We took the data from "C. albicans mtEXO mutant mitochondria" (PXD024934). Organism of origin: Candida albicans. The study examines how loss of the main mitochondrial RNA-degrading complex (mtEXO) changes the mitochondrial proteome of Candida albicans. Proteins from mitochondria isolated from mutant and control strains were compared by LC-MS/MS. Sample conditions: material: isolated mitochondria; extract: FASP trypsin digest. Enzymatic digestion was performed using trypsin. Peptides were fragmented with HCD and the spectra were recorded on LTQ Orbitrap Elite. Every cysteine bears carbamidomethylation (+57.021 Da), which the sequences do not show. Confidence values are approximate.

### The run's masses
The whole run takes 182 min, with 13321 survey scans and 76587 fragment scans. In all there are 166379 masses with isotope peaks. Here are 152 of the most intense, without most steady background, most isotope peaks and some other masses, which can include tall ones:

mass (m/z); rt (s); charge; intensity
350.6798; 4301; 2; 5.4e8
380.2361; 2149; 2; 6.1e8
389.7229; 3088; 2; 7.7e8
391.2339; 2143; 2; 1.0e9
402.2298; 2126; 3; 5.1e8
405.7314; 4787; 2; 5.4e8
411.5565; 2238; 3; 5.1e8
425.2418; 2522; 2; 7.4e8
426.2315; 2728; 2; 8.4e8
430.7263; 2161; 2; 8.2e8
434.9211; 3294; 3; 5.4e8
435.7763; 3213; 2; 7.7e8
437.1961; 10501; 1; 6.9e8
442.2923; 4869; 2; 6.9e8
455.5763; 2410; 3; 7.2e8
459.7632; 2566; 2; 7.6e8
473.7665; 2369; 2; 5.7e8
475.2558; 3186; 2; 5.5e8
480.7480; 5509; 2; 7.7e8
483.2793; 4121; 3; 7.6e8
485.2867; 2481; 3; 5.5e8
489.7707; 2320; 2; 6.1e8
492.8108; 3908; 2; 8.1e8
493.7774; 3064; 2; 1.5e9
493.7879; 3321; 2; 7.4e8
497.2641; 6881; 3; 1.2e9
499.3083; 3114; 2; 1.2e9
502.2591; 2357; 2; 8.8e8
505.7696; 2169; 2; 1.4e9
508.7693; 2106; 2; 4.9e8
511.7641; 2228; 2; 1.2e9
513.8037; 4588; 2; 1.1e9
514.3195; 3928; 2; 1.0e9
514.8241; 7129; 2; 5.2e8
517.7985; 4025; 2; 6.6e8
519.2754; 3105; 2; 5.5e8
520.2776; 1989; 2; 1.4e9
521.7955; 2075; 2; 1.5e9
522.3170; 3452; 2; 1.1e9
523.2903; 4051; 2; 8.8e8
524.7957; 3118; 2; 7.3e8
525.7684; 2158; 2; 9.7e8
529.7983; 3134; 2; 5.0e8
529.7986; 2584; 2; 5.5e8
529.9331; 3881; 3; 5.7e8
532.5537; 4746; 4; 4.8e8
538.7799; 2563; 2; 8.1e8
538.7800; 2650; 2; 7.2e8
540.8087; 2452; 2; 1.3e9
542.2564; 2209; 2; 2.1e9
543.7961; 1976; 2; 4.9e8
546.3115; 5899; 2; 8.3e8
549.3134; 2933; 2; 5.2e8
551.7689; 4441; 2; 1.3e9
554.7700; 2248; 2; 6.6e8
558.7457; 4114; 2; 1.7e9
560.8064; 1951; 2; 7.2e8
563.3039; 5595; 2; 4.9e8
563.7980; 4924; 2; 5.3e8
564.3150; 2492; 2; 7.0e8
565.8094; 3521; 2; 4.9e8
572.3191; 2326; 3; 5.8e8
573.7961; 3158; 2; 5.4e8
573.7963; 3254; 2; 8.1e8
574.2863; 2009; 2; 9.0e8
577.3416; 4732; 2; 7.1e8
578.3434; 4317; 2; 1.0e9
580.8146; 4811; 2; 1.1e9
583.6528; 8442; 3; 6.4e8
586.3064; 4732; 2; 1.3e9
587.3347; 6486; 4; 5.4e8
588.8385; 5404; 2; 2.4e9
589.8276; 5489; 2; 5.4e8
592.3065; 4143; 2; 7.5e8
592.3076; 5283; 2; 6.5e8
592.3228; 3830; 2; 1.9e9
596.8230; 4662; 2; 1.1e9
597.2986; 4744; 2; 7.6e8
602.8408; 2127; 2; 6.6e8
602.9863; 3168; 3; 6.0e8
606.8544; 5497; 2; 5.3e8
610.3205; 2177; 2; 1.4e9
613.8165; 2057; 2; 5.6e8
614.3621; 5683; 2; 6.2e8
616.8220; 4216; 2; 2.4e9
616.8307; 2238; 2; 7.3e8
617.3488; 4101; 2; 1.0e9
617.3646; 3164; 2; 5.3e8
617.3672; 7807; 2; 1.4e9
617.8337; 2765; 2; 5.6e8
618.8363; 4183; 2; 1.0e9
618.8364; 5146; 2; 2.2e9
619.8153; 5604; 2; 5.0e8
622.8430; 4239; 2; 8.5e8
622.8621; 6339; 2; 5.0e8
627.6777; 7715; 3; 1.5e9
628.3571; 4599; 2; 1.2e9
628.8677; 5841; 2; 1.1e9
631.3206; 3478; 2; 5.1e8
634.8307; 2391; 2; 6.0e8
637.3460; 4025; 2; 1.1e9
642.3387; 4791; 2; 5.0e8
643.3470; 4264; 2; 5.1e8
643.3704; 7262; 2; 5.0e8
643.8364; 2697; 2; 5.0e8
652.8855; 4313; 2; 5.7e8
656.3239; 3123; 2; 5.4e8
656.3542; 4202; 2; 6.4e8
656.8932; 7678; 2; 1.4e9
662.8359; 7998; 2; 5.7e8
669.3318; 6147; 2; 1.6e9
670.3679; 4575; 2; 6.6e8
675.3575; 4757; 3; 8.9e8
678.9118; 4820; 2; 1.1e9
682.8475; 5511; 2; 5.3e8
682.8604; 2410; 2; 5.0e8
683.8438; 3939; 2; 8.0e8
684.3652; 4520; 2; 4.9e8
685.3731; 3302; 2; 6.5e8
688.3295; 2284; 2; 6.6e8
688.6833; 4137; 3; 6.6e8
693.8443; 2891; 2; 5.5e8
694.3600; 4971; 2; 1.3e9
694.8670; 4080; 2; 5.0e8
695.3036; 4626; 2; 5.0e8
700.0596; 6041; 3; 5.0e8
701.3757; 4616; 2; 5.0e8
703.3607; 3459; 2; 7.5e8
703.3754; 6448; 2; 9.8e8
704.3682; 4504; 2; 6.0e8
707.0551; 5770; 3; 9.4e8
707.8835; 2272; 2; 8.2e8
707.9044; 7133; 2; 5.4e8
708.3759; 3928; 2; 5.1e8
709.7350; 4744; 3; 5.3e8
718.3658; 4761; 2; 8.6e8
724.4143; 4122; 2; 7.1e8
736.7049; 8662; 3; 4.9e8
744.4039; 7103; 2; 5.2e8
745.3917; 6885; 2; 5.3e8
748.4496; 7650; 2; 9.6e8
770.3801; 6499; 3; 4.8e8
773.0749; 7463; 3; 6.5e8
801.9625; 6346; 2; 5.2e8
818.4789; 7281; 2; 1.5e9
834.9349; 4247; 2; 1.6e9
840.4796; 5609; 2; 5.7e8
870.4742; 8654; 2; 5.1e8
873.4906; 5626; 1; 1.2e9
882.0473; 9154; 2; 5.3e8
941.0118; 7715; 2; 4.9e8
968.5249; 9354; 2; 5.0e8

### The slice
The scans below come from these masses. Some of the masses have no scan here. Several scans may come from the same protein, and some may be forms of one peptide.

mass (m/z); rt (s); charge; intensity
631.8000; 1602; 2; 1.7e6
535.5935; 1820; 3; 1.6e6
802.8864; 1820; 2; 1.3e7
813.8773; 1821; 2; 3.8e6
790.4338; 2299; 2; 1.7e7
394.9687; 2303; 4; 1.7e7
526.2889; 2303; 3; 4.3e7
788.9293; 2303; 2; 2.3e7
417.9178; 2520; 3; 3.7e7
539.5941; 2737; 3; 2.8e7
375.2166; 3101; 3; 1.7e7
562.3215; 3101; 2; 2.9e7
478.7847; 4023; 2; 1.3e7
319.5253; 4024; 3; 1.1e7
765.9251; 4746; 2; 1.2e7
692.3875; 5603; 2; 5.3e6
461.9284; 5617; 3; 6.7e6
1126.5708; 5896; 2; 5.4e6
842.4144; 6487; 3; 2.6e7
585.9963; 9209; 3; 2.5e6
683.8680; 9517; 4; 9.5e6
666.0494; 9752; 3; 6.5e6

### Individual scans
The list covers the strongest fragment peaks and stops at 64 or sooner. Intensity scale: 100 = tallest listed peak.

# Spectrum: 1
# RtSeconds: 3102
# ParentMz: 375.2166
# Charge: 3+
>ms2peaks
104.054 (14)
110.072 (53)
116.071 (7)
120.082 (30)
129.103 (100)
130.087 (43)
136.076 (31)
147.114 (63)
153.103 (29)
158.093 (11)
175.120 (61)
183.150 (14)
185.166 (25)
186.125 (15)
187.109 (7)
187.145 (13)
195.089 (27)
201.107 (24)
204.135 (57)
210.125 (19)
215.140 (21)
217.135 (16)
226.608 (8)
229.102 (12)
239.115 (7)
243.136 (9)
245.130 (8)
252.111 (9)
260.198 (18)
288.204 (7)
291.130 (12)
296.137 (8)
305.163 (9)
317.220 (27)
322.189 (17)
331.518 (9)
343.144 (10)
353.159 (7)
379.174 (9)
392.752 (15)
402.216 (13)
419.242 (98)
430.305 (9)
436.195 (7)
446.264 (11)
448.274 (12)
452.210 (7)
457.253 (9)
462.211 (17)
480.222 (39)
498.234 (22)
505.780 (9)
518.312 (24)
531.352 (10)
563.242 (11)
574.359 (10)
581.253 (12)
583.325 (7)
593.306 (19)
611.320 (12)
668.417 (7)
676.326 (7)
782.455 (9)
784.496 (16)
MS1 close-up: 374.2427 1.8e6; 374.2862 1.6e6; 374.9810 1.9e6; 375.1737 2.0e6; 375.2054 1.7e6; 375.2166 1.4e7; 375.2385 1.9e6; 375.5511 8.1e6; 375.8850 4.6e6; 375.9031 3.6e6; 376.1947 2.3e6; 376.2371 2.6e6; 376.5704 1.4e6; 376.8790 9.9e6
Interpretation: LPMNHTILGK 99%
From: 26S proteasome regulatory subunit RPN8 (FOB64_006720, A0A8H6EZV8)
Ions assigned: {"129.103": "y1-H2O", "147.114": "y1", "204.135": "y2", "110.072": "Imm-H", "130.087": "y1-NH3", "317.220": "y3", "186.125": "y2-H2O", "104.054": "Imm-M", "183.150": "a2", "581.253": "int(PMNHT)", "343.144": "int(PMN)", "531.352": "y5", "457.253": "y8++", "782.455": "y7", "430.305": "y4", "505.780": "y9++", "676.326": "b6-H2O", "353.159": "int(NHT)", "187.109": "y2-NH3", "668.417": "y6"}

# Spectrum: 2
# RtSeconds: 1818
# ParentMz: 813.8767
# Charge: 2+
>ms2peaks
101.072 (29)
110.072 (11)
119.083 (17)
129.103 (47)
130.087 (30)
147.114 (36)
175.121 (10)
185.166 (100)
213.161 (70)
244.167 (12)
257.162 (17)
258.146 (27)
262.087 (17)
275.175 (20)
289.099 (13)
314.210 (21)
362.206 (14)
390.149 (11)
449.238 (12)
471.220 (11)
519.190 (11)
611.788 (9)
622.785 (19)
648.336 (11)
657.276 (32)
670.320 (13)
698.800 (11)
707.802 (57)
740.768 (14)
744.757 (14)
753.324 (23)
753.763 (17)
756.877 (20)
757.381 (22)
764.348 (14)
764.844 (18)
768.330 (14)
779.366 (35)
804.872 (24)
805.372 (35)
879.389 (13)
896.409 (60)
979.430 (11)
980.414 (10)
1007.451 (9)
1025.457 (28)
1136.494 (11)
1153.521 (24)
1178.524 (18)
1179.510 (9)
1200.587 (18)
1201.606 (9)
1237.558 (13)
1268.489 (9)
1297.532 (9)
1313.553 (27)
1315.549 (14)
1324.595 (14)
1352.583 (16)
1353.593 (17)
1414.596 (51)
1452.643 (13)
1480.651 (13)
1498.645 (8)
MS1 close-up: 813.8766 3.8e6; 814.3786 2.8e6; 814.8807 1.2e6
Interpretation: VLTCQEPEAQSSQK with a sodium ion in place of a proton (+21.982 Da) (unlocalised) 90%
From: 26S proteasome regulatory subunit RPN8 (FOB64_006720, A0A8H6EZV8)
Ions assigned: {"185.166": "a2", "213.161": "b2", "896.409": "y8", "707.802": "y12++", "1414.596": "y12", "129.103": "y1-H2O", "147.114": "y1", "805.372": "p-NH3++", "657.276": "y11++", "130.087": "y1-NH3", "101.072": "Imm-Q", "1025.457": "y9", "258.146": "y2-NH3", "1313.553": "y11", "804.872": "p-H2O++", "1153.521": "y10", "314.210": "b3", "275.175": "y2", "1178.524": "b10", "764.844": "y13++ iso1", "262.087": "int(TC)", "1353.593": "b12 iso1", "257.162": "y2-H2O", "1352.583": "b12", "1324.595": "a12", "764.348": "y13++", "362.206": "y3", "879.389": "y8-NH3", "1480.651": "b13", "1452.643": "a13", "289.099": "int(CQ)", "449.238": "y4", "1136.494": "y10-NH3", "519.190": "int(TCQE)", "698.800": "y12-H2O++", "390.149": "int(TCQ)", "648.336": "y6", "979.430": "b8", "1007.451": "y9-H2O"}

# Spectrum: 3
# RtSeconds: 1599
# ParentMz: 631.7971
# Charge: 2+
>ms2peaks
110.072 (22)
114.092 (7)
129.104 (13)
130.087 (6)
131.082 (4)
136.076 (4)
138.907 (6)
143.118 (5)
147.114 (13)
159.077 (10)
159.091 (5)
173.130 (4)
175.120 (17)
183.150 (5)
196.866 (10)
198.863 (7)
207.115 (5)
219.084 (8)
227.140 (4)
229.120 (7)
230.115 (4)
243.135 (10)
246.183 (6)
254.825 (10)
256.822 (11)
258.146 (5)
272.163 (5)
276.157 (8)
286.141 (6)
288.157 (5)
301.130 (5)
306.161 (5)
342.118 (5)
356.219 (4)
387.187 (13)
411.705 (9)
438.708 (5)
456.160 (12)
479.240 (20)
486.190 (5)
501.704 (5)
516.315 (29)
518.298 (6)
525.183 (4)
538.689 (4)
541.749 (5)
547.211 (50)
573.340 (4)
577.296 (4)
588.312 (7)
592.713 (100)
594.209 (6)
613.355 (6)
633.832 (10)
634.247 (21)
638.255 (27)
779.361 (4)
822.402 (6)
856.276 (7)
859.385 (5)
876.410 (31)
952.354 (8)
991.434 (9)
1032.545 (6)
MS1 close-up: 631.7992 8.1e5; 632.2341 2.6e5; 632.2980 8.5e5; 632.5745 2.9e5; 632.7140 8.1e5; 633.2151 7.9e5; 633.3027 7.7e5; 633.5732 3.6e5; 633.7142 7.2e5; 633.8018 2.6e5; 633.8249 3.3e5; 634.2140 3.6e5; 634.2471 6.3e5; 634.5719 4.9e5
Interpretation: TGIDPSDNTTNK 99%
From: 26S proteasome regulatory subunit RPN8 (FOB64_006720, A0A8H6EZV8)
Ions assigned: {"876.410": "y8", "129.104": "y1-H2O", "387.187": "b4", "147.114": "y1", "159.077": "b2", "991.434": "y9", "130.087": "y1-NH3", "438.708": "y8++", "272.163": "b3", "859.385": "y8-NH3", "779.361": "y7", "131.082": "a2", "577.296": "y5"}

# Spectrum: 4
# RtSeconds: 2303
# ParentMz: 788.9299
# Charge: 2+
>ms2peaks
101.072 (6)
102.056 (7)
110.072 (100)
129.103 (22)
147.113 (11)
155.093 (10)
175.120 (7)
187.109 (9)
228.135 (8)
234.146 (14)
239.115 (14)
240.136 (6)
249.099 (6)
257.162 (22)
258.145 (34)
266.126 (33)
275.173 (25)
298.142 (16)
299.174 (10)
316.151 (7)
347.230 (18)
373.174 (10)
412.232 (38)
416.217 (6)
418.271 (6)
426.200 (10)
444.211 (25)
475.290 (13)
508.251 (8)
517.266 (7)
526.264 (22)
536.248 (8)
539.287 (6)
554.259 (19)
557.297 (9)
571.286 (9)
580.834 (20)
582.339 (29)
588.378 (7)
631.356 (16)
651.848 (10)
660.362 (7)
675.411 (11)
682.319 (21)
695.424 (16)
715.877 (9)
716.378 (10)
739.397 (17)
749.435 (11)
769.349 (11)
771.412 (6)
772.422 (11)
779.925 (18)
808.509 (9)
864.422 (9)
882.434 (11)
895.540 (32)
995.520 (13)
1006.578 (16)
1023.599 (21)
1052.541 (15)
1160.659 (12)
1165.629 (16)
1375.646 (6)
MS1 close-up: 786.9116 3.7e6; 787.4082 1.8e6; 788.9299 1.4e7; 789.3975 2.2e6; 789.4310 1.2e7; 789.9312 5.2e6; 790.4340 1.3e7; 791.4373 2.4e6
Interpretation: VSETHQSLLGLHQK 99%
From: 26S proteasome regulatory subunit RPN8 (FOB64_006720, A0A8H6EZV8)
Ions assigned: {"110.072": "Imm-H", "412.232": "y3", "258.145": "y2-NH3", "266.126": "int(HQ)", "895.540": "y8", "582.339": "y5", "275.173": "y2", "257.162": "y2-H2O", "526.264": "a5", "129.103": "y1-H2O", "1023.599": "y9", "682.319": "b6", "580.834": "y10++", "554.259": "b5", "779.925": "p-H2O++", "739.397": "y13++", "695.424": "y6", "1006.578": "y9-NH3", "1165.629": "b11", "298.142": "b3-H2O", "631.356": "y11++", "1052.541": "b10", "239.115": "int(TH)", "995.520": "b9", "1160.659": "y10", "769.349": "b7", "882.434": "b8", "147.113": "y1", "651.848": "b12++", "716.378": "b13++ iso1", "864.422": "b8-H2O", "808.509": "y7", "715.877": "b13++", "187.109": "b2", "536.248": "b5-H2O", "102.056": "Imm-E", "316.151": "b3", "101.072": "Imm-Q"}

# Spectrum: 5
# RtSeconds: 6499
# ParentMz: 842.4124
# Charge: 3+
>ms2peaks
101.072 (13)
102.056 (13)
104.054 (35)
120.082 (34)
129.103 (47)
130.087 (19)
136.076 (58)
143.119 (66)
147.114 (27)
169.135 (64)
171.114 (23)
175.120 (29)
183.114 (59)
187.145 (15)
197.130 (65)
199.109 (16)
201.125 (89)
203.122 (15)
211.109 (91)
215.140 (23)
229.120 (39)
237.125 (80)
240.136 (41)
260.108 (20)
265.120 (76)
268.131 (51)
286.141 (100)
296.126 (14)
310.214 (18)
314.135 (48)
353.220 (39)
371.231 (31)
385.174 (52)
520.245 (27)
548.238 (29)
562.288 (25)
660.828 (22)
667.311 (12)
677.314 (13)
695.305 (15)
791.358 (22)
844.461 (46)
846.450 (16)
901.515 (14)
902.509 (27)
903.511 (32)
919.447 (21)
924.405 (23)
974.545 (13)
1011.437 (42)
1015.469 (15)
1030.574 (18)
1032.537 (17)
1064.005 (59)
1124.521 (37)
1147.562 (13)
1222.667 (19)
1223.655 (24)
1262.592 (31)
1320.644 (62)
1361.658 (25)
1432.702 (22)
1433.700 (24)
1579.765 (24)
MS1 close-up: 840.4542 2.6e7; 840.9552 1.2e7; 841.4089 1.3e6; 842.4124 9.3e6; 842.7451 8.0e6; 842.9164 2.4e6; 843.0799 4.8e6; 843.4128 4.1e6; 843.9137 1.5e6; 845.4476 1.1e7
Interpretation: EVGIPTDAYFAVDDIKNDGSAAEK 99%
From: 26S proteasome regulatory subunit RPN8 (FOB64_006720, A0A8H6EZV8)
Ions assigned: {"286.141": "b3", "211.109": "b2-H2O", "201.125": "a2", "1064.005": "y20++", "136.076": "Imm-Y", "385.174": "int(PTDA)", "268.131": "b3-H2O", "314.135": "int(PTD)", "129.103": "y1-H2O", "229.120": "b2", "120.082": "Imm-F", "1262.592": "y12", "548.238": "int(PTDAY)", "147.114": "y1", "1361.658": "y13", "562.288": "y6", "1579.765": "y15", "1433.700": "y14 iso1", "1432.702": "y14", "791.358": "y8", "919.447": "y9", "130.087": "y1-NH3", "1032.537": "y10", "695.305": "int(PTDAYF)", "1015.469": "y19++", "296.126": "int(PTD-H2O)", "102.056": "a1", "1147.562": "y11", "677.314": "y7"}

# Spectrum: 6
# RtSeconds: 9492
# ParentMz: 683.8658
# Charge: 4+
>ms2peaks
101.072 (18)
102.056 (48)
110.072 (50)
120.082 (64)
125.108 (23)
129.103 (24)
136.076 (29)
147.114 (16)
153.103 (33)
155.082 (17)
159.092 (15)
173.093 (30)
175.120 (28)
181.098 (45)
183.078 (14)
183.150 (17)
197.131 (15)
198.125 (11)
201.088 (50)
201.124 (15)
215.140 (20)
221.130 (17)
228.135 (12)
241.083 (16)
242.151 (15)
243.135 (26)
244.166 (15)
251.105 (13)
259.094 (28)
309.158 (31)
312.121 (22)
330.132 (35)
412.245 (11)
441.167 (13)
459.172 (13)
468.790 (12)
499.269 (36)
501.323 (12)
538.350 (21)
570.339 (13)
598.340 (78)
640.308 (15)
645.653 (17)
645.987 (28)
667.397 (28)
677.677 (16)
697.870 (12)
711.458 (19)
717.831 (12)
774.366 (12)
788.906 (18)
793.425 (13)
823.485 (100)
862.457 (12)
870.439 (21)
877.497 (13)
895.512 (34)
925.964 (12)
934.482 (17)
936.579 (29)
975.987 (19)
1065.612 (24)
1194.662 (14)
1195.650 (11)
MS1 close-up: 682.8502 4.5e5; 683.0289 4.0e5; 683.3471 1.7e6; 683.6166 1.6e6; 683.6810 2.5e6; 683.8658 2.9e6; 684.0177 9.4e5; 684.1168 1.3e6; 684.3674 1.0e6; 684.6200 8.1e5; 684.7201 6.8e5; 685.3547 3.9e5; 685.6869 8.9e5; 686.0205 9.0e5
Interpretation: TFIHVPSLIEAEEAEEIGVEHLLR isolated at M+1 90%
From: 26S proteasome regulatory subunit RPN8 (FOB64_006720, A0A8H6EZV8)
Ions assigned: {"823.485": "y7", "598.340": "b5", "120.082": "Imm-F", "110.072": "Imm-H", "102.056": "Imm-E", "499.269": "b4", "330.132": "int(EAE)", "895.512": "b8", "936.579": "y8", "667.397": "y5", "175.120": "y1", "1065.612": "y9", "312.121": "int(EAE-H2O)", "538.350": "y4", "788.906": "y14-H2O++", "221.130": "a2", "1194.662": "y10", "877.497": "b8-H2O", "459.172": "int(EAEE)", "697.870": "y12++", "468.790": "y8++", "412.245": "y7++"}

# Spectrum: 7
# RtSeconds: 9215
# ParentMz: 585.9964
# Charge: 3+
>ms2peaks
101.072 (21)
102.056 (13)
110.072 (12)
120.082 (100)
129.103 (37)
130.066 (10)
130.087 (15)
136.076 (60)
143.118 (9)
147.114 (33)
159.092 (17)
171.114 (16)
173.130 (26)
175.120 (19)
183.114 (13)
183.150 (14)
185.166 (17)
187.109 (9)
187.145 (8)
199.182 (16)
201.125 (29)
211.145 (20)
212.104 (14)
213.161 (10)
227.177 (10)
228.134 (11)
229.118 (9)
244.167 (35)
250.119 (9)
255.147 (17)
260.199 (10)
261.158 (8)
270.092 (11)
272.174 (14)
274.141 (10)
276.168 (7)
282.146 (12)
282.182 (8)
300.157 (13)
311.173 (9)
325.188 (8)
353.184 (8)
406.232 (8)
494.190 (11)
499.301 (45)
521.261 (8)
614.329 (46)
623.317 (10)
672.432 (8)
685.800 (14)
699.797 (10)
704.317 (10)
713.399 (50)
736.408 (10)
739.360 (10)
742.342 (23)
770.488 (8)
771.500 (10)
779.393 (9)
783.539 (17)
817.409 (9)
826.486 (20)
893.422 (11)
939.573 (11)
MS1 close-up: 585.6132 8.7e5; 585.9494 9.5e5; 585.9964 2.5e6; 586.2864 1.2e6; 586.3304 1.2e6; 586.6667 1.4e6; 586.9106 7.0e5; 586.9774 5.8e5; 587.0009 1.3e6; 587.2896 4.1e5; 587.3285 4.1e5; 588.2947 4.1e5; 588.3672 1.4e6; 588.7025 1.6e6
Interpretation: YTDNPLLLIVDVQPR 99%
From: 26S proteasome regulatory subunit RPN8 (FOB64_006720, A0A8H6EZV8)
Ions assigned: {"136.076": "Imm-Y", "713.399": "y6", "614.329": "y5", "499.301": "y4", "101.072": "Imm-Q", "826.486": "y7", "175.120": "y1", "255.147": "y2-NH3", "272.174": "y2", "494.190": "b4", "939.573": "y8", "817.409": "b7", "325.188": "int(NPL)"}

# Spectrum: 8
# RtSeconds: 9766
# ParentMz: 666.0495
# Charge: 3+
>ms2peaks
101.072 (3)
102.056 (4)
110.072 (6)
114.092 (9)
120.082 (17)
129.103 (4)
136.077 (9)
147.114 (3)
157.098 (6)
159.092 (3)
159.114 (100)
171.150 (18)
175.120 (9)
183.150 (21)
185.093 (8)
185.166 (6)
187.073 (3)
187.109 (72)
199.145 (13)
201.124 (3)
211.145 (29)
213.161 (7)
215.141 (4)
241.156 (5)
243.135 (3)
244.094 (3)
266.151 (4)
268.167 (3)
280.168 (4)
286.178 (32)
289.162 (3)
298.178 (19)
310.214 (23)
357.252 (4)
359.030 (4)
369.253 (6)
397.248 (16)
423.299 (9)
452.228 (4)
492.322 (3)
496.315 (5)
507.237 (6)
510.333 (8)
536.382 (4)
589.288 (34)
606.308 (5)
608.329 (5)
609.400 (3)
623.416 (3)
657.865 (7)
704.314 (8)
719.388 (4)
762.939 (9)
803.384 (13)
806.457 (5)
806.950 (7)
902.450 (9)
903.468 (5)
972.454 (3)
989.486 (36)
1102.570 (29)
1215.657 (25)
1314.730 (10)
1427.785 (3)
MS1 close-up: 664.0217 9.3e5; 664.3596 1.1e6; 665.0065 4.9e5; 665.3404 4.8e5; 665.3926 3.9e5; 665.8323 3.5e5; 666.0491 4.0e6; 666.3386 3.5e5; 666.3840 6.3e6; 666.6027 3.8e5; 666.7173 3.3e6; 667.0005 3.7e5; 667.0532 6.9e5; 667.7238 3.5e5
Interpretation: SVVVSPLVLLSVVDHYNR 99%
From: 26S proteasome regulatory subunit RPN8 (FOB64_006720, A0A8H6EZV8)
Ions assigned: {"159.114": "a2", "187.109": "b2", "989.486": "y8", "589.288": "y4", "286.178": "b3", "211.145": "int(PL)", "1102.570": "y9", "1215.657": "y10", "310.214": "int(PLV)", "183.150": "int(PL-CO)", "298.178": "int(SPL)", "171.150": "int(VV-CO)", "397.248": "int(VSPL)", "199.145": "int(VV)", "803.384": "y6", "1314.730": "y11", "902.450": "y7", "136.077": "Imm-Y", "175.120": "y1", "762.939": "y13++", "423.299": "int(PLVL)", "704.314": "y5", "185.093": "int(SP)", "213.161": "int(LV)", "657.865": "y11++", "110.072": "Imm-H", "157.098": "int(SP-CO)", "185.166": "int(LV-CO)", "806.457": "y14++", "608.329": "y10++", "452.228": "y3", "280.168": "int(SPL-H2O)", "536.382": "int(PLVLL)", "972.454": "y8-NH3", "201.124": "int(LS)", "623.416": "int(PLVLLS)", "289.162": "y2", "268.167": "b3-H2O"}

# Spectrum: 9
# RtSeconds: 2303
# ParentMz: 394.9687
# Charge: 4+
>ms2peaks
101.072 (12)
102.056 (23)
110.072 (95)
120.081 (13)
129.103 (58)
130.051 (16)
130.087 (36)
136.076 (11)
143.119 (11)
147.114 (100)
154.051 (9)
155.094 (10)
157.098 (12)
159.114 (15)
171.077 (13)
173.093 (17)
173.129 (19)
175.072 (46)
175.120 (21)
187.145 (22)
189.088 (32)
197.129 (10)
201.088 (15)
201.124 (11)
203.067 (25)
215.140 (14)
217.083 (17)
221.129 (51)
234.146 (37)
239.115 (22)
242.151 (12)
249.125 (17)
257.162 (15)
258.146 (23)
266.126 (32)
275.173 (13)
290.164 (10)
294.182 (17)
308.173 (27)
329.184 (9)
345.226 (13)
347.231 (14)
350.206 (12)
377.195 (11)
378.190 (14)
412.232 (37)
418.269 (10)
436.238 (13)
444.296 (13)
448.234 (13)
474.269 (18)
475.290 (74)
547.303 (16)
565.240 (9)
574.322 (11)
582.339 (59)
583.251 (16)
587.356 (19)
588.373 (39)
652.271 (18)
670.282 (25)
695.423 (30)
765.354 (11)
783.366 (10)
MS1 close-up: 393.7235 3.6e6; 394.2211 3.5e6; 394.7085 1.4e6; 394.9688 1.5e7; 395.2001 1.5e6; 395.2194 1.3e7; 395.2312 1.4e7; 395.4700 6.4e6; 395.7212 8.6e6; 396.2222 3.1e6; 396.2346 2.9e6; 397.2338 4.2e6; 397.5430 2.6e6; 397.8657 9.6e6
The same neutral mass as scan 4, at another charge and at about the same time. Recurring here: scan 4's y1, y2, y3, y5 and y6.
Interpretation: VSETHQSLLGLHQK 90%
From: 26S proteasome regulatory subunit RPN8 (FOB64_006720, A0A8H6EZV8)
Ions assigned: {"147.114": "y1", "110.072": "Imm-H", "582.339": "y5", "129.103": "y1-H2O", "412.232": "y3", "130.087": "y1-NH3", "695.423": "y6", "308.173": "int(GLH)", "258.146": "y2-NH3", "102.056": "Imm-E", "159.114": "a2", "257.162": "y2-H2O", "275.173": "y2", "101.072": "Imm-Q", "329.184": "int(QSL)"}

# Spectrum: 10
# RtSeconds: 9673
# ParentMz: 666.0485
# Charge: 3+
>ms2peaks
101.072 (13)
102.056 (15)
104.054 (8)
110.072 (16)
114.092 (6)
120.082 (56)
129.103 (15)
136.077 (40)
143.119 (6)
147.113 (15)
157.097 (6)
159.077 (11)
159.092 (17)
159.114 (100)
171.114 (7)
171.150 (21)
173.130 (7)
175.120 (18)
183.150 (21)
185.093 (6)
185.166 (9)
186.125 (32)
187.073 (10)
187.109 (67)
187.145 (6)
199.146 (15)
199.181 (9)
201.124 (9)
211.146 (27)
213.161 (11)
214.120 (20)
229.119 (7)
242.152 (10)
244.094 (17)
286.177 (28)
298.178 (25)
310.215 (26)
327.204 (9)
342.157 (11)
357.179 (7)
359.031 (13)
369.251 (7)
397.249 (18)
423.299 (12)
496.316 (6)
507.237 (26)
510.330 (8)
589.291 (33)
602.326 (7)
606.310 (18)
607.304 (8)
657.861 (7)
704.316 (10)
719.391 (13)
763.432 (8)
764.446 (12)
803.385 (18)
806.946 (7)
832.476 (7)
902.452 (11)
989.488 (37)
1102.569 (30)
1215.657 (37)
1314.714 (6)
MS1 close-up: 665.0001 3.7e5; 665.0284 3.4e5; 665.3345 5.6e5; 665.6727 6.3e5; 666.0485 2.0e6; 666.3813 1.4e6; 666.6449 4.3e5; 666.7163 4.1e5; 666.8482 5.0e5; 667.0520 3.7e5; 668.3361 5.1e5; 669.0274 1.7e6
Same precursor as scan 8, but 2 min earlier. Recurring here: scan 8's y5, y6, y7, y8, y9, y10, y11 and y11++.
Interpretation: SVVVSPLVLLSVVDHYNR 99%
From: 26S proteasome regulatory subunit RPN8 (FOB64_006720, A0A8H6EZV8)
Ions assigned: {"159.114": "a2", "187.109": "b2", "136.077": "Imm-Y", "989.488": "y8", "1215.657": "y10", "589.291": "y4", "1102.569": "y9", "286.177": "b3", "211.146": "int(PL)", "310.215": "int(PLV)", "298.178": "int(SPL)", "183.150": "int(PL-CO)", "171.150": "int(VV-CO)", "397.249": "int(VSPL)", "803.385": "y6", "175.120": "y1", "110.072": "Imm-H", "199.146": "int(VV)", "423.299": "int(PLVL)", "213.161": "int(LV)", "902.452": "y7", "704.316": "y5", "201.124": "int(LS)", "185.166": "int(LV-CO)", "657.861": "y11++", "173.130": "int(LS-CO)", "1314.714": "y11", "157.097": "int(SP-CO)", "185.093": "int(SP)"}

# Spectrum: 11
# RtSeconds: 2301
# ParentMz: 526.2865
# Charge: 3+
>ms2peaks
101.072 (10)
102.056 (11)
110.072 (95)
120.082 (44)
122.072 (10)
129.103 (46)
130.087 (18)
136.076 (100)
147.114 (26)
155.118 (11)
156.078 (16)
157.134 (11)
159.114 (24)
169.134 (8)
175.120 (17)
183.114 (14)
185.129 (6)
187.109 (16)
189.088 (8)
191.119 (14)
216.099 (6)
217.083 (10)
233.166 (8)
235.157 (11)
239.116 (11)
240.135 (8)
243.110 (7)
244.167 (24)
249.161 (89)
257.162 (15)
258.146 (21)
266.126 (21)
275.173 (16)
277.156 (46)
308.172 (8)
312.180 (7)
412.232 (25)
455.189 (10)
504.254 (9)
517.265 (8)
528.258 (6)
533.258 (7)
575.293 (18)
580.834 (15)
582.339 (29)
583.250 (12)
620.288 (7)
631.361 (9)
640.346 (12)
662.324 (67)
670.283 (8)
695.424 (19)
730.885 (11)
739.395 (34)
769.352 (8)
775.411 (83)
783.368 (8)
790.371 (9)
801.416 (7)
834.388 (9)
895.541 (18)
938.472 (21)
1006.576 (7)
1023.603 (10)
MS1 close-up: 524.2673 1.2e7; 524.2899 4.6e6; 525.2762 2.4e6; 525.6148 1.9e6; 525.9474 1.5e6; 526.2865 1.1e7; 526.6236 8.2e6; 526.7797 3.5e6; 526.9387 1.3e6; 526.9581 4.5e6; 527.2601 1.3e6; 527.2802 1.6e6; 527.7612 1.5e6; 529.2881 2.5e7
The same neutral mass as scan 4, at another charge and at about the same time. The peaks in common include scan 4's y3, y5, y6, y8, y9, y10++, y11++ and y13++.
Interpretation: VSETHQSLLGLHQK 99%
From: 26S proteasome regulatory subunit RPN8 (FOB64_006720, A0A8H6EZV8)
Ions assigned: {"110.072": "Imm-H", "129.103": "y1-H2O", "739.395": "y13++", "582.339": "y5", "147.114": "y1", "412.232": "y3", "159.114": "a2", "258.146": "y2-NH3", "695.424": "y6", "895.541": "y8", "130.087": "y1-NH3", "187.109": "b2", "275.173": "y2", "580.834": "y10++", "257.162": "y2-H2O", "730.885": "y13-NH3++", "102.056": "Imm-E", "101.072": "Imm-Q", "1023.603": "y9", "455.189": "int(SETH)", "631.361": "y11++", "769.352": "b7", "308.172": "int(GLH)", "1006.576": "y9-NH3"}

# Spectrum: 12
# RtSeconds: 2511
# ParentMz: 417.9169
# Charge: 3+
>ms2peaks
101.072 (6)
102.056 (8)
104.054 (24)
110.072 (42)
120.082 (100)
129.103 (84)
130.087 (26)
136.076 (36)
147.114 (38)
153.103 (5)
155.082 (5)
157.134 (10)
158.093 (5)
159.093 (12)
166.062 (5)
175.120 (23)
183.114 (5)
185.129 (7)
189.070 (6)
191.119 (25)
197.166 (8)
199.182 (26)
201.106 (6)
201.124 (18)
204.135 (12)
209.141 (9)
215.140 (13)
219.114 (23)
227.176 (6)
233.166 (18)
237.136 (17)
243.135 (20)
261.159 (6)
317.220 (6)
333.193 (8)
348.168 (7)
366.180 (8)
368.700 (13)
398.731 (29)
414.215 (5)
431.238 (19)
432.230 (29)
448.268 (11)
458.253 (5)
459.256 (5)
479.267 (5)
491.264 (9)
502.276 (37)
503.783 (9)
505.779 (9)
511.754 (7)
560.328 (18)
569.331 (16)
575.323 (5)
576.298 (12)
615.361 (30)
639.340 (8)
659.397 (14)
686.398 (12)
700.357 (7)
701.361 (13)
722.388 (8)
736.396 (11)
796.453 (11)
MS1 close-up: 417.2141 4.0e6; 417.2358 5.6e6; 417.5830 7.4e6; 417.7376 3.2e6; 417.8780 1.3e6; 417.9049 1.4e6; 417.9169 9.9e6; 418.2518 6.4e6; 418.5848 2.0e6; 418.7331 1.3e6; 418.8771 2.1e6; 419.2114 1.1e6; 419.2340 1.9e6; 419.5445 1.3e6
Interpretation: ILEVHVKPGMK isolated at M+1 90%
From: Mitochondrial protein import protein MAS5 (YDJ1, A0A8H6BX70)
Ions assigned: {"129.103": "y1-H2O", "110.072": "Imm-H", "147.114": "y1", "432.230": "y4", "398.731": "y7++", "130.087": "y1-NH3", "199.182": "a2", "104.054": "Imm-M", "560.328": "y5", "569.331": "y10++", "659.397": "y6", "796.453": "y7", "448.268": "y8++", "503.783": "y9-H2O++", "366.180": "int(EVH)", "102.056": "Imm-E", "348.168": "int(EVH-H2O)", "227.176": "b2", "479.267": "int(LEVH)"}

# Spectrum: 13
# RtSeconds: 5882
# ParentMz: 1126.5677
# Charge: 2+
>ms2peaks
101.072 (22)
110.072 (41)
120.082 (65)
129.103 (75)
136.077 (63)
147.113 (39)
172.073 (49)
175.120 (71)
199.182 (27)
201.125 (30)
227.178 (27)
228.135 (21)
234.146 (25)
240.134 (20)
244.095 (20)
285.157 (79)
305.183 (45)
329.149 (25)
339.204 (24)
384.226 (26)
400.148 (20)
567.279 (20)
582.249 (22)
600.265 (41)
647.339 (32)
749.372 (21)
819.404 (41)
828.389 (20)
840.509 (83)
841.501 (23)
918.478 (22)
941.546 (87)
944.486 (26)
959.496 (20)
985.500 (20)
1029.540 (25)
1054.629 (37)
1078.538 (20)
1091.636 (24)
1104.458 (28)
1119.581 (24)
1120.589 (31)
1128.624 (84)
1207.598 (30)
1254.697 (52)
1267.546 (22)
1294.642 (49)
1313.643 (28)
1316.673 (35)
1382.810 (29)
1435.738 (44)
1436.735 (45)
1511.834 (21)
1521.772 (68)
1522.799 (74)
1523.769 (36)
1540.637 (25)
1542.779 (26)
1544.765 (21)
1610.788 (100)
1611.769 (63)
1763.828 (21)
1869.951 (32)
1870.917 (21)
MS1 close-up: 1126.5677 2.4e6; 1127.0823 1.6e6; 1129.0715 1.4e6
Interpretation: ISDNTSIGGLSSSSSVIENVASK 90%
From: 26S proteasome regulatory subunit RPN8 (FOB64_006720, A0A8H6EZV8)
Ions assigned: {"129.103": "y1-H2O", "1521.772": "y16", "1294.642": "y13", "305.183": "y3", "600.265": "b6-H2O", "147.113": "y1", "647.339": "y6", "1120.589": "y11", "201.125": "b2", "234.146": "y2"}

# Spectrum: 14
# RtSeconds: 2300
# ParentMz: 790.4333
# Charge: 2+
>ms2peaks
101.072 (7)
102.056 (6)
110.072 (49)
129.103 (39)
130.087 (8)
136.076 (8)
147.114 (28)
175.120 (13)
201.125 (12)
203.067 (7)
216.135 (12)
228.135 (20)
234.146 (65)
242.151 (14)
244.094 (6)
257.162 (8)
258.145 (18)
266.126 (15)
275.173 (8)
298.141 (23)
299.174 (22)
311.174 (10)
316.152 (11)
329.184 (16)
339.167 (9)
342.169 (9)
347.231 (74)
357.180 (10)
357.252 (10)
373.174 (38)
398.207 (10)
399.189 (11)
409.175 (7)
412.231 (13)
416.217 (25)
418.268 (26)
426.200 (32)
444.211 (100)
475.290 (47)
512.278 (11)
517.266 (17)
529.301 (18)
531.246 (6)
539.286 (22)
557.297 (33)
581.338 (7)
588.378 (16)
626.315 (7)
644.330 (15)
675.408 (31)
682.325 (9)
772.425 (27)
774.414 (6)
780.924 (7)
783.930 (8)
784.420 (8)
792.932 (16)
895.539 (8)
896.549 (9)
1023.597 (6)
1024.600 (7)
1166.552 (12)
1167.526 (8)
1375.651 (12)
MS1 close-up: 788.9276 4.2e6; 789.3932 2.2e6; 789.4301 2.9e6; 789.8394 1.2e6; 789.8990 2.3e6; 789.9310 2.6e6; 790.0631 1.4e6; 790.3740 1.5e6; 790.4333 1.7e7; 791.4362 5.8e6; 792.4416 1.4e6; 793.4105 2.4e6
Interpretation: VSETHQSLLGLHQK isolated at M+3 90%
From: 26S proteasome regulatory subunit RPN8 (FOB64_006720, A0A8H6EZV8)
Ions assigned: {"110.072": "Imm-H", "129.103": "y1-H2O", "147.114": "y1", "298.141": "b3-H2O", "258.145": "y2-NH3", "412.231": "y3", "399.189": "b4-H2O", "316.152": "b3", "896.549": "y8 iso1", "682.325": "b6", "275.173": "y2", "130.087": "y1-NH3", "257.162": "y2-H2O", "895.539": "y8", "1024.600": "y9 iso1", "101.072": "Imm-Q", "102.056": "Imm-E", "1023.597": "y9"}

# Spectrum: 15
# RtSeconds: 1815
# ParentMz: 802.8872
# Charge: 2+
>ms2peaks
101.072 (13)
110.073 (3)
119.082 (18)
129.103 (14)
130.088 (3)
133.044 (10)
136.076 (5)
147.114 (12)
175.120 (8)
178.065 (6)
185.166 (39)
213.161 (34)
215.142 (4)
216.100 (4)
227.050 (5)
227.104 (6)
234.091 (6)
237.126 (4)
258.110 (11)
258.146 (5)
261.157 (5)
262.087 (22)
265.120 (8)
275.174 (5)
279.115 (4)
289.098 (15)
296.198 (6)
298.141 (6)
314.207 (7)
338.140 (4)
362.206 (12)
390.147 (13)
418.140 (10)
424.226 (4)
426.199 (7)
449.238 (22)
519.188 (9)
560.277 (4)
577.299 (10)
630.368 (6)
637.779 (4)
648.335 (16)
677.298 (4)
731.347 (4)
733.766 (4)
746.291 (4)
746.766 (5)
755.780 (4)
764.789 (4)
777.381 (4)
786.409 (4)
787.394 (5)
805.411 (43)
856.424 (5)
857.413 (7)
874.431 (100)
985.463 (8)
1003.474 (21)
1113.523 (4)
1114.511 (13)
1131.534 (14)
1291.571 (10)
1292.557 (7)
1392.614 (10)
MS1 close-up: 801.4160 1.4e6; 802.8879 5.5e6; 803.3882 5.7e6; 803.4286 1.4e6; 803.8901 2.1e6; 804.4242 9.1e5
Against scan 2, the neutral mass is about 21.98 Da lighter. Shared peaks include that scan's b2, b3, y1, y2, y3, y4 and y6. Moved by the same mass: that scan's y8 to 874.431, y9 to 1003.474, y10 to 1131.534, y11 to 1291.571, y12 to 1392.614.
Interpretation: VLTCQEPEAQSSQK 99%
From: 26S proteasome regulatory subunit RPN8 (FOB64_006720, A0A8H6EZV8)
Ions assigned: {"874.431": "y8", "185.166": "a2", "213.161": "b2", "449.238": "y4", "262.087": "int(TC)", "1003.474": "y9", "648.335": "y6", "289.098": "int(CQ)", "129.103": "y1-H2O", "1131.534": "y10", "101.072": "Imm-Q", "390.147": "int(TCQ)", "1114.511": "y10-NH3", "362.206": "y3", "147.114": "y1", "258.110": "int(QE)", "133.044": "Imm-C(cam)", "1291.571": "y11", "1392.614": "y12", "418.140": "int(CQE)", "577.299": "y5", "519.188": "int(TCQE)", "985.463": "y9-H2O", "314.207": "b3", "857.413": "y8-NH3", "426.199": "int(PEAQ)", "298.141": "int(PEA)", "234.091": "int(TC-CO)", "296.198": "b3-H2O", "227.104": "int(EP)", "258.146": "y2-NH3", "856.424": "y8-H2O", "275.174": "y2", "215.142": "int(LT)", "731.347": "b6", "777.381": "y7", "216.100": "int(QS)", "637.779": "y11-NH3++", "1113.523": "y10-H2O", "130.088": "y1-NH3"}

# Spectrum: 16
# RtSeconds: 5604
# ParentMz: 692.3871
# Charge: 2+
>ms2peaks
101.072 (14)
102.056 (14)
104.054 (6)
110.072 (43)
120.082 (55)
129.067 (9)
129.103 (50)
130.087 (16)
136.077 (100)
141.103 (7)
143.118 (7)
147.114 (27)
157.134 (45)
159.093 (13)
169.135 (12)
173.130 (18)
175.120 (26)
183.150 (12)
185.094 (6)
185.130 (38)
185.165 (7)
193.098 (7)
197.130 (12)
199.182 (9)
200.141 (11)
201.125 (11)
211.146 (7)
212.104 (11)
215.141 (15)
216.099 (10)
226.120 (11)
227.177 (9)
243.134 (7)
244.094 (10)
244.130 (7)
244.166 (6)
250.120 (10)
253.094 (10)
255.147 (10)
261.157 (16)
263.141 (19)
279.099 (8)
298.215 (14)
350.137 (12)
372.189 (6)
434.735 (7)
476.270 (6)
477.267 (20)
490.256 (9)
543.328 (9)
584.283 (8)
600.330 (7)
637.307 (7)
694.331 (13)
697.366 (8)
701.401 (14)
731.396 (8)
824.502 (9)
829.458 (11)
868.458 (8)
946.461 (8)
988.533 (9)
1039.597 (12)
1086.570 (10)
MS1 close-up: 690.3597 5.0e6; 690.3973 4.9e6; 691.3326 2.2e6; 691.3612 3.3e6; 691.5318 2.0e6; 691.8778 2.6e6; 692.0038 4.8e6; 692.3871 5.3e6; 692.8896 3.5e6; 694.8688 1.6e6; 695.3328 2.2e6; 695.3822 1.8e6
Interpretation: AIIAFHDLIENK 99%
From: 26S proteasome regulatory subunit RPN8 (FOB64_006720, A0A8H6EZV8)
Ions assigned: {"120.082": "Imm-F", "129.103": "y1-H2O", "157.134": "a2", "110.072": "Imm-H", "185.130": "b2", "147.114": "y1", "261.157": "y2", "130.087": "y1-NH3", "102.056": "Imm-E", "298.215": "b3", "1086.570": "y9", "868.458": "y7", "731.396": "y6", "600.330": "y10++", "434.735": "y7++", "244.130": "y2-NH3", "372.189": "y3-H2O"}

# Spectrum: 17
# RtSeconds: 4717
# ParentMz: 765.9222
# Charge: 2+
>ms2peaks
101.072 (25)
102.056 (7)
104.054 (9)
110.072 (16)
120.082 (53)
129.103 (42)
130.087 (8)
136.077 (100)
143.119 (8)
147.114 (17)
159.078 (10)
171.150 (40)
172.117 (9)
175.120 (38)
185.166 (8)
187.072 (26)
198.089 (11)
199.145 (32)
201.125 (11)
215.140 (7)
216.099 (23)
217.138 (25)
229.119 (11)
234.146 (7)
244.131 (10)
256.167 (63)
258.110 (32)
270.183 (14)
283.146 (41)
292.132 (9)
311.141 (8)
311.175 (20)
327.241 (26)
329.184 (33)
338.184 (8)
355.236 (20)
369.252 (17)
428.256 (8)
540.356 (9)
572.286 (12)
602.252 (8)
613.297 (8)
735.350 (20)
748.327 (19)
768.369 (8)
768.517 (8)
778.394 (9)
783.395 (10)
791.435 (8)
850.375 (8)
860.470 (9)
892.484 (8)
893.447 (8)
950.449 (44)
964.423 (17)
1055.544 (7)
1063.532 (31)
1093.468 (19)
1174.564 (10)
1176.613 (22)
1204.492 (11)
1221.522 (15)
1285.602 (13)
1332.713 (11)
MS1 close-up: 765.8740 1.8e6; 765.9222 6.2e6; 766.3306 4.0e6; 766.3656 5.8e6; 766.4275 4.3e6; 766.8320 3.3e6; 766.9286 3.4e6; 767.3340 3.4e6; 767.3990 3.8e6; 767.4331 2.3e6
Interpretation: VVGVILGDNSTDTIK 90%
From: 26S proteasome regulatory subunit RPN8 (FOB64_006720, A0A8H6EZV8)
Ions assigned: {"256.167": "b3", "950.449": "y9", "129.103": "y1-H2O", "171.150": "a2", "199.145": "b2", "1063.532": "y10", "327.241": "a4", "1176.613": "y11", "355.236": "b4", "369.252": "int(VGVI)", "147.114": "y1", "270.183": "int(GVI)", "1332.713": "y13", "778.394": "y7", "130.087": "y1-NH3"}

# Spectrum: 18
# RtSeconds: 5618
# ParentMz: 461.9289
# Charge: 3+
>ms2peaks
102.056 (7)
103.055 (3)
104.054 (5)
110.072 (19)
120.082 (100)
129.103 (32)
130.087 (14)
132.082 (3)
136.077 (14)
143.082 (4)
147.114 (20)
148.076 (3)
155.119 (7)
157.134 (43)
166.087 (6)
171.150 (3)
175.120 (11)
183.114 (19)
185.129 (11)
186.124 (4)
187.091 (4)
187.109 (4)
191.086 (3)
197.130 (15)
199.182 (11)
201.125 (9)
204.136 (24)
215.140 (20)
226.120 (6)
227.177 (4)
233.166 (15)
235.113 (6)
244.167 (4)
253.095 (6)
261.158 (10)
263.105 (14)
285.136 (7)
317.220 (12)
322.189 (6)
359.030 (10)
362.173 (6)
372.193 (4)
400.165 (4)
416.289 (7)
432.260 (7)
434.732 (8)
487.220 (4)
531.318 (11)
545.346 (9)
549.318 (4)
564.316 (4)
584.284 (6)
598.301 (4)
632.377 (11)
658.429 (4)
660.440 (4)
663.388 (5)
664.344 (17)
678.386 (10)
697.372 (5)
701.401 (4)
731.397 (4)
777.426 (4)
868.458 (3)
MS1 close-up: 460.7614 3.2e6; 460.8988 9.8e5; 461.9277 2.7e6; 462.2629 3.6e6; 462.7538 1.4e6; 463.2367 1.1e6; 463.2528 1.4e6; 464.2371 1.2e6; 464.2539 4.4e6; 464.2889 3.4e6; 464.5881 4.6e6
The same neutral mass as scan 16, in a different charge state and at about the same time. The peaks in common include scan 16's b2, y1, y2, y6, y7 and y7++.
Interpretation: AIIAFHDLIENK 90%
From: 26S proteasome regulatory subunit RPN8 (FOB64_006720, A0A8H6EZV8)
Ions assigned: {"120.082": "Imm-F", "157.134": "a2", "129.103": "y1-H2O", "147.114": "y1", "110.072": "Imm-H", "130.087": "y1-NH3", "185.129": "b2", "261.158": "y2", "434.732": "y7++", "102.056": "Imm-E", "731.397": "y6", "372.193": "y3-H2O", "400.165": "int(FHD)", "187.091": "y3-NH3++", "868.458": "y7"}
Probably mixed in: ELFDVIGK, 2+, precursor 460.76. Ions: y2 204.136, y3 317.220, y4 416.289, y5 531.318, y6 678.386

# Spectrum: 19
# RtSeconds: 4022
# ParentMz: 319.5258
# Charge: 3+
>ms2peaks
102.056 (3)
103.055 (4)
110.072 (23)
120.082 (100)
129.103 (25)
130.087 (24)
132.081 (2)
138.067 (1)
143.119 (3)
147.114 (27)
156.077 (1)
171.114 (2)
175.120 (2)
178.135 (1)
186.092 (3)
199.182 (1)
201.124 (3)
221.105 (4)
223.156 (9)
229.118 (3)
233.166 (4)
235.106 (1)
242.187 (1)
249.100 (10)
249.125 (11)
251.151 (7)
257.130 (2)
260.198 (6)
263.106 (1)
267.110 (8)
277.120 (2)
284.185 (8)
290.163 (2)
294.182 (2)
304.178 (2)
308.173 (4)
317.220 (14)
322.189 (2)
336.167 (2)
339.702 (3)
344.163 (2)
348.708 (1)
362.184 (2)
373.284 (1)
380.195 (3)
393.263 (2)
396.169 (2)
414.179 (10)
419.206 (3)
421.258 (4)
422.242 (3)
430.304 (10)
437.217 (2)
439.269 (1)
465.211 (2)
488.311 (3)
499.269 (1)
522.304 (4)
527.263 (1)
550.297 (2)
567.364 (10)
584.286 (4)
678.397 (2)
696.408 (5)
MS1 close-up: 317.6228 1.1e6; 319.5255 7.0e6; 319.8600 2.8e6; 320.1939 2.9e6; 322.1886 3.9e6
Interpretation: LFEHIGLK 99%
From: 26S proteasome regulatory subunit RPN8 (FOB64_006720, A0A8H6EZV8)
Ions assigned: {"120.082": "Imm-F", "147.114": "y1", "129.103": "y1-H2O", "130.087": "y1-NH3", "110.072": "Imm-H", "317.220": "y3", "249.125": "int(FE-CO)", "249.100": "int(EH-H2O)", "430.304": "y4", "567.364": "y5", "414.179": "int(FEH)", "223.156": "int(HI-CO)", "267.110": "int(EH)", "284.185": "y5++", "251.151": "int(HI)", "260.198": "y2", "696.408": "y6", "233.166": "a2", "421.258": "int(HIGL)", "308.173": "int(HIG)", "380.195": "int(EHI)", "339.702": "y6-H2O++", "422.242": "y7++", "102.056": "Imm-E", "143.119": "int(IG-CO)", "437.217": "int(EHIG)", "277.120": "int(FE)", "396.169": "int(FEH-H2O)", "678.397": "y6-H2O", "362.184": "int(EHI-H2O)", "171.114": "int(IG)", "527.263": "b4", "242.187": "y2-H2O", "348.708": "y6++", "499.269": "a4"}

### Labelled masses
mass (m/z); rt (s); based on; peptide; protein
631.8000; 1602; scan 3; TGIDPSDNTTNK; 26S proteasome regulatory subunit RPN8 (A0A8H6EZV8)
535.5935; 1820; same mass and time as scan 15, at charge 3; VLTCQEPEAQSSQK; 26S proteasome regulatory subunit RPN8 (A0A8H6EZV8)
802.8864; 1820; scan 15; VLTCQEPEAQSSQK; 26S proteasome regulatory subunit RPN8 (A0A8H6EZV8)
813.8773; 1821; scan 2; VLTCQEPEAQSSQK and a sodium ion in place of a proton (+21.982 Da), position not fixed by the fragments; 26S proteasome regulatory subunit RPN8 (A0A8H6EZV8)
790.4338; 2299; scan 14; VSETHQSLLGLHQK isolated at M+3; 26S proteasome regulatory subunit RPN8 (A0A8H6EZV8)
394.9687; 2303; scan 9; VSETHQSLLGLHQK; 26S proteasome regulatory subunit RPN8 (A0A8H6EZV8)
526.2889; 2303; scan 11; VSETHQSLLGLHQK; 26S proteasome regulatory subunit RPN8 (A0A8H6EZV8)
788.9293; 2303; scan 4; VSETHQSLLGLHQK; 26S proteasome regulatory subunit RPN8 (A0A8H6EZV8)
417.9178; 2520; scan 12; ILEVHVKPGMK isolated at M+1; YDJ1
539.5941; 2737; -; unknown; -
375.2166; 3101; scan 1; LPMNHTILGK; 26S proteasome regulatory subunit RPN8 (A0A8H6EZV8)
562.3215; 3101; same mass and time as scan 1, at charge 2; LPMNHTILGK; 26S proteasome regulatory subunit RPN8 (A0A8H6EZV8)
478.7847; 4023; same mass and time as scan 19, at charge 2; LFEHIGLK; 26S proteasome regulatory subunit RPN8 (A0A8H6EZV8)
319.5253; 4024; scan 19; LFEHIGLK; 26S proteasome regulatory subunit RPN8 (A0A8H6EZV8)
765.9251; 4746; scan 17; VVGVILGDNSTDTIK; 26S proteasome regulatory subunit RPN8 (A0A8H6EZV8)
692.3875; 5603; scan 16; AIIAFHDLIENK; 26S proteasome regulatory subunit RPN8 (A0A8H6EZV8)
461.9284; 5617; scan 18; AIIAFHDLIENK; 26S proteasome regulatory subunit RPN8 (A0A8H6EZV8)
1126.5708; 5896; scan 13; ISDNTSIGGLSSSSSVIENVASK; 26S proteasome regulatory subunit RPN8 (A0A8H6EZV8)
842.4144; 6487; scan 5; EVGIPTDAYFAVDDIKNDGSAAEK; 26S proteasome regulatory subunit RPN8 (A0A8H6EZV8)
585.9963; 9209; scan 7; YTDNPLLLIVDVQPR; 26S proteasome regulatory subunit RPN8 (A0A8H6EZV8)
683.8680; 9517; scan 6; TFIHVPSLIEAEEAEEIGVEHLLR isolated at M+1; 26S proteasome regulatory subunit RPN8 (A0A8H6EZV8)
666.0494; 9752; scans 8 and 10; SVVVSPLVLLSVVDHYNR; 26S proteasome regulatory subunit RPN8 (A0A8H6EZV8)

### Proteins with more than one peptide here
- Scans 1, 2, 3, 4, 5, 6, 7, 8, 9, 10, 11, 13, 14, 15, 16, 17, 18 and 19: 12 peptides of 26S proteasome regulatory subunit RPN8 (FOB64_006720, A0A8H6EZV8). These scans cover residues 17-34, 43-57, 123-185, 199-212, 228-237, 289-300, 329-377 and 710-717 of its 727 residues.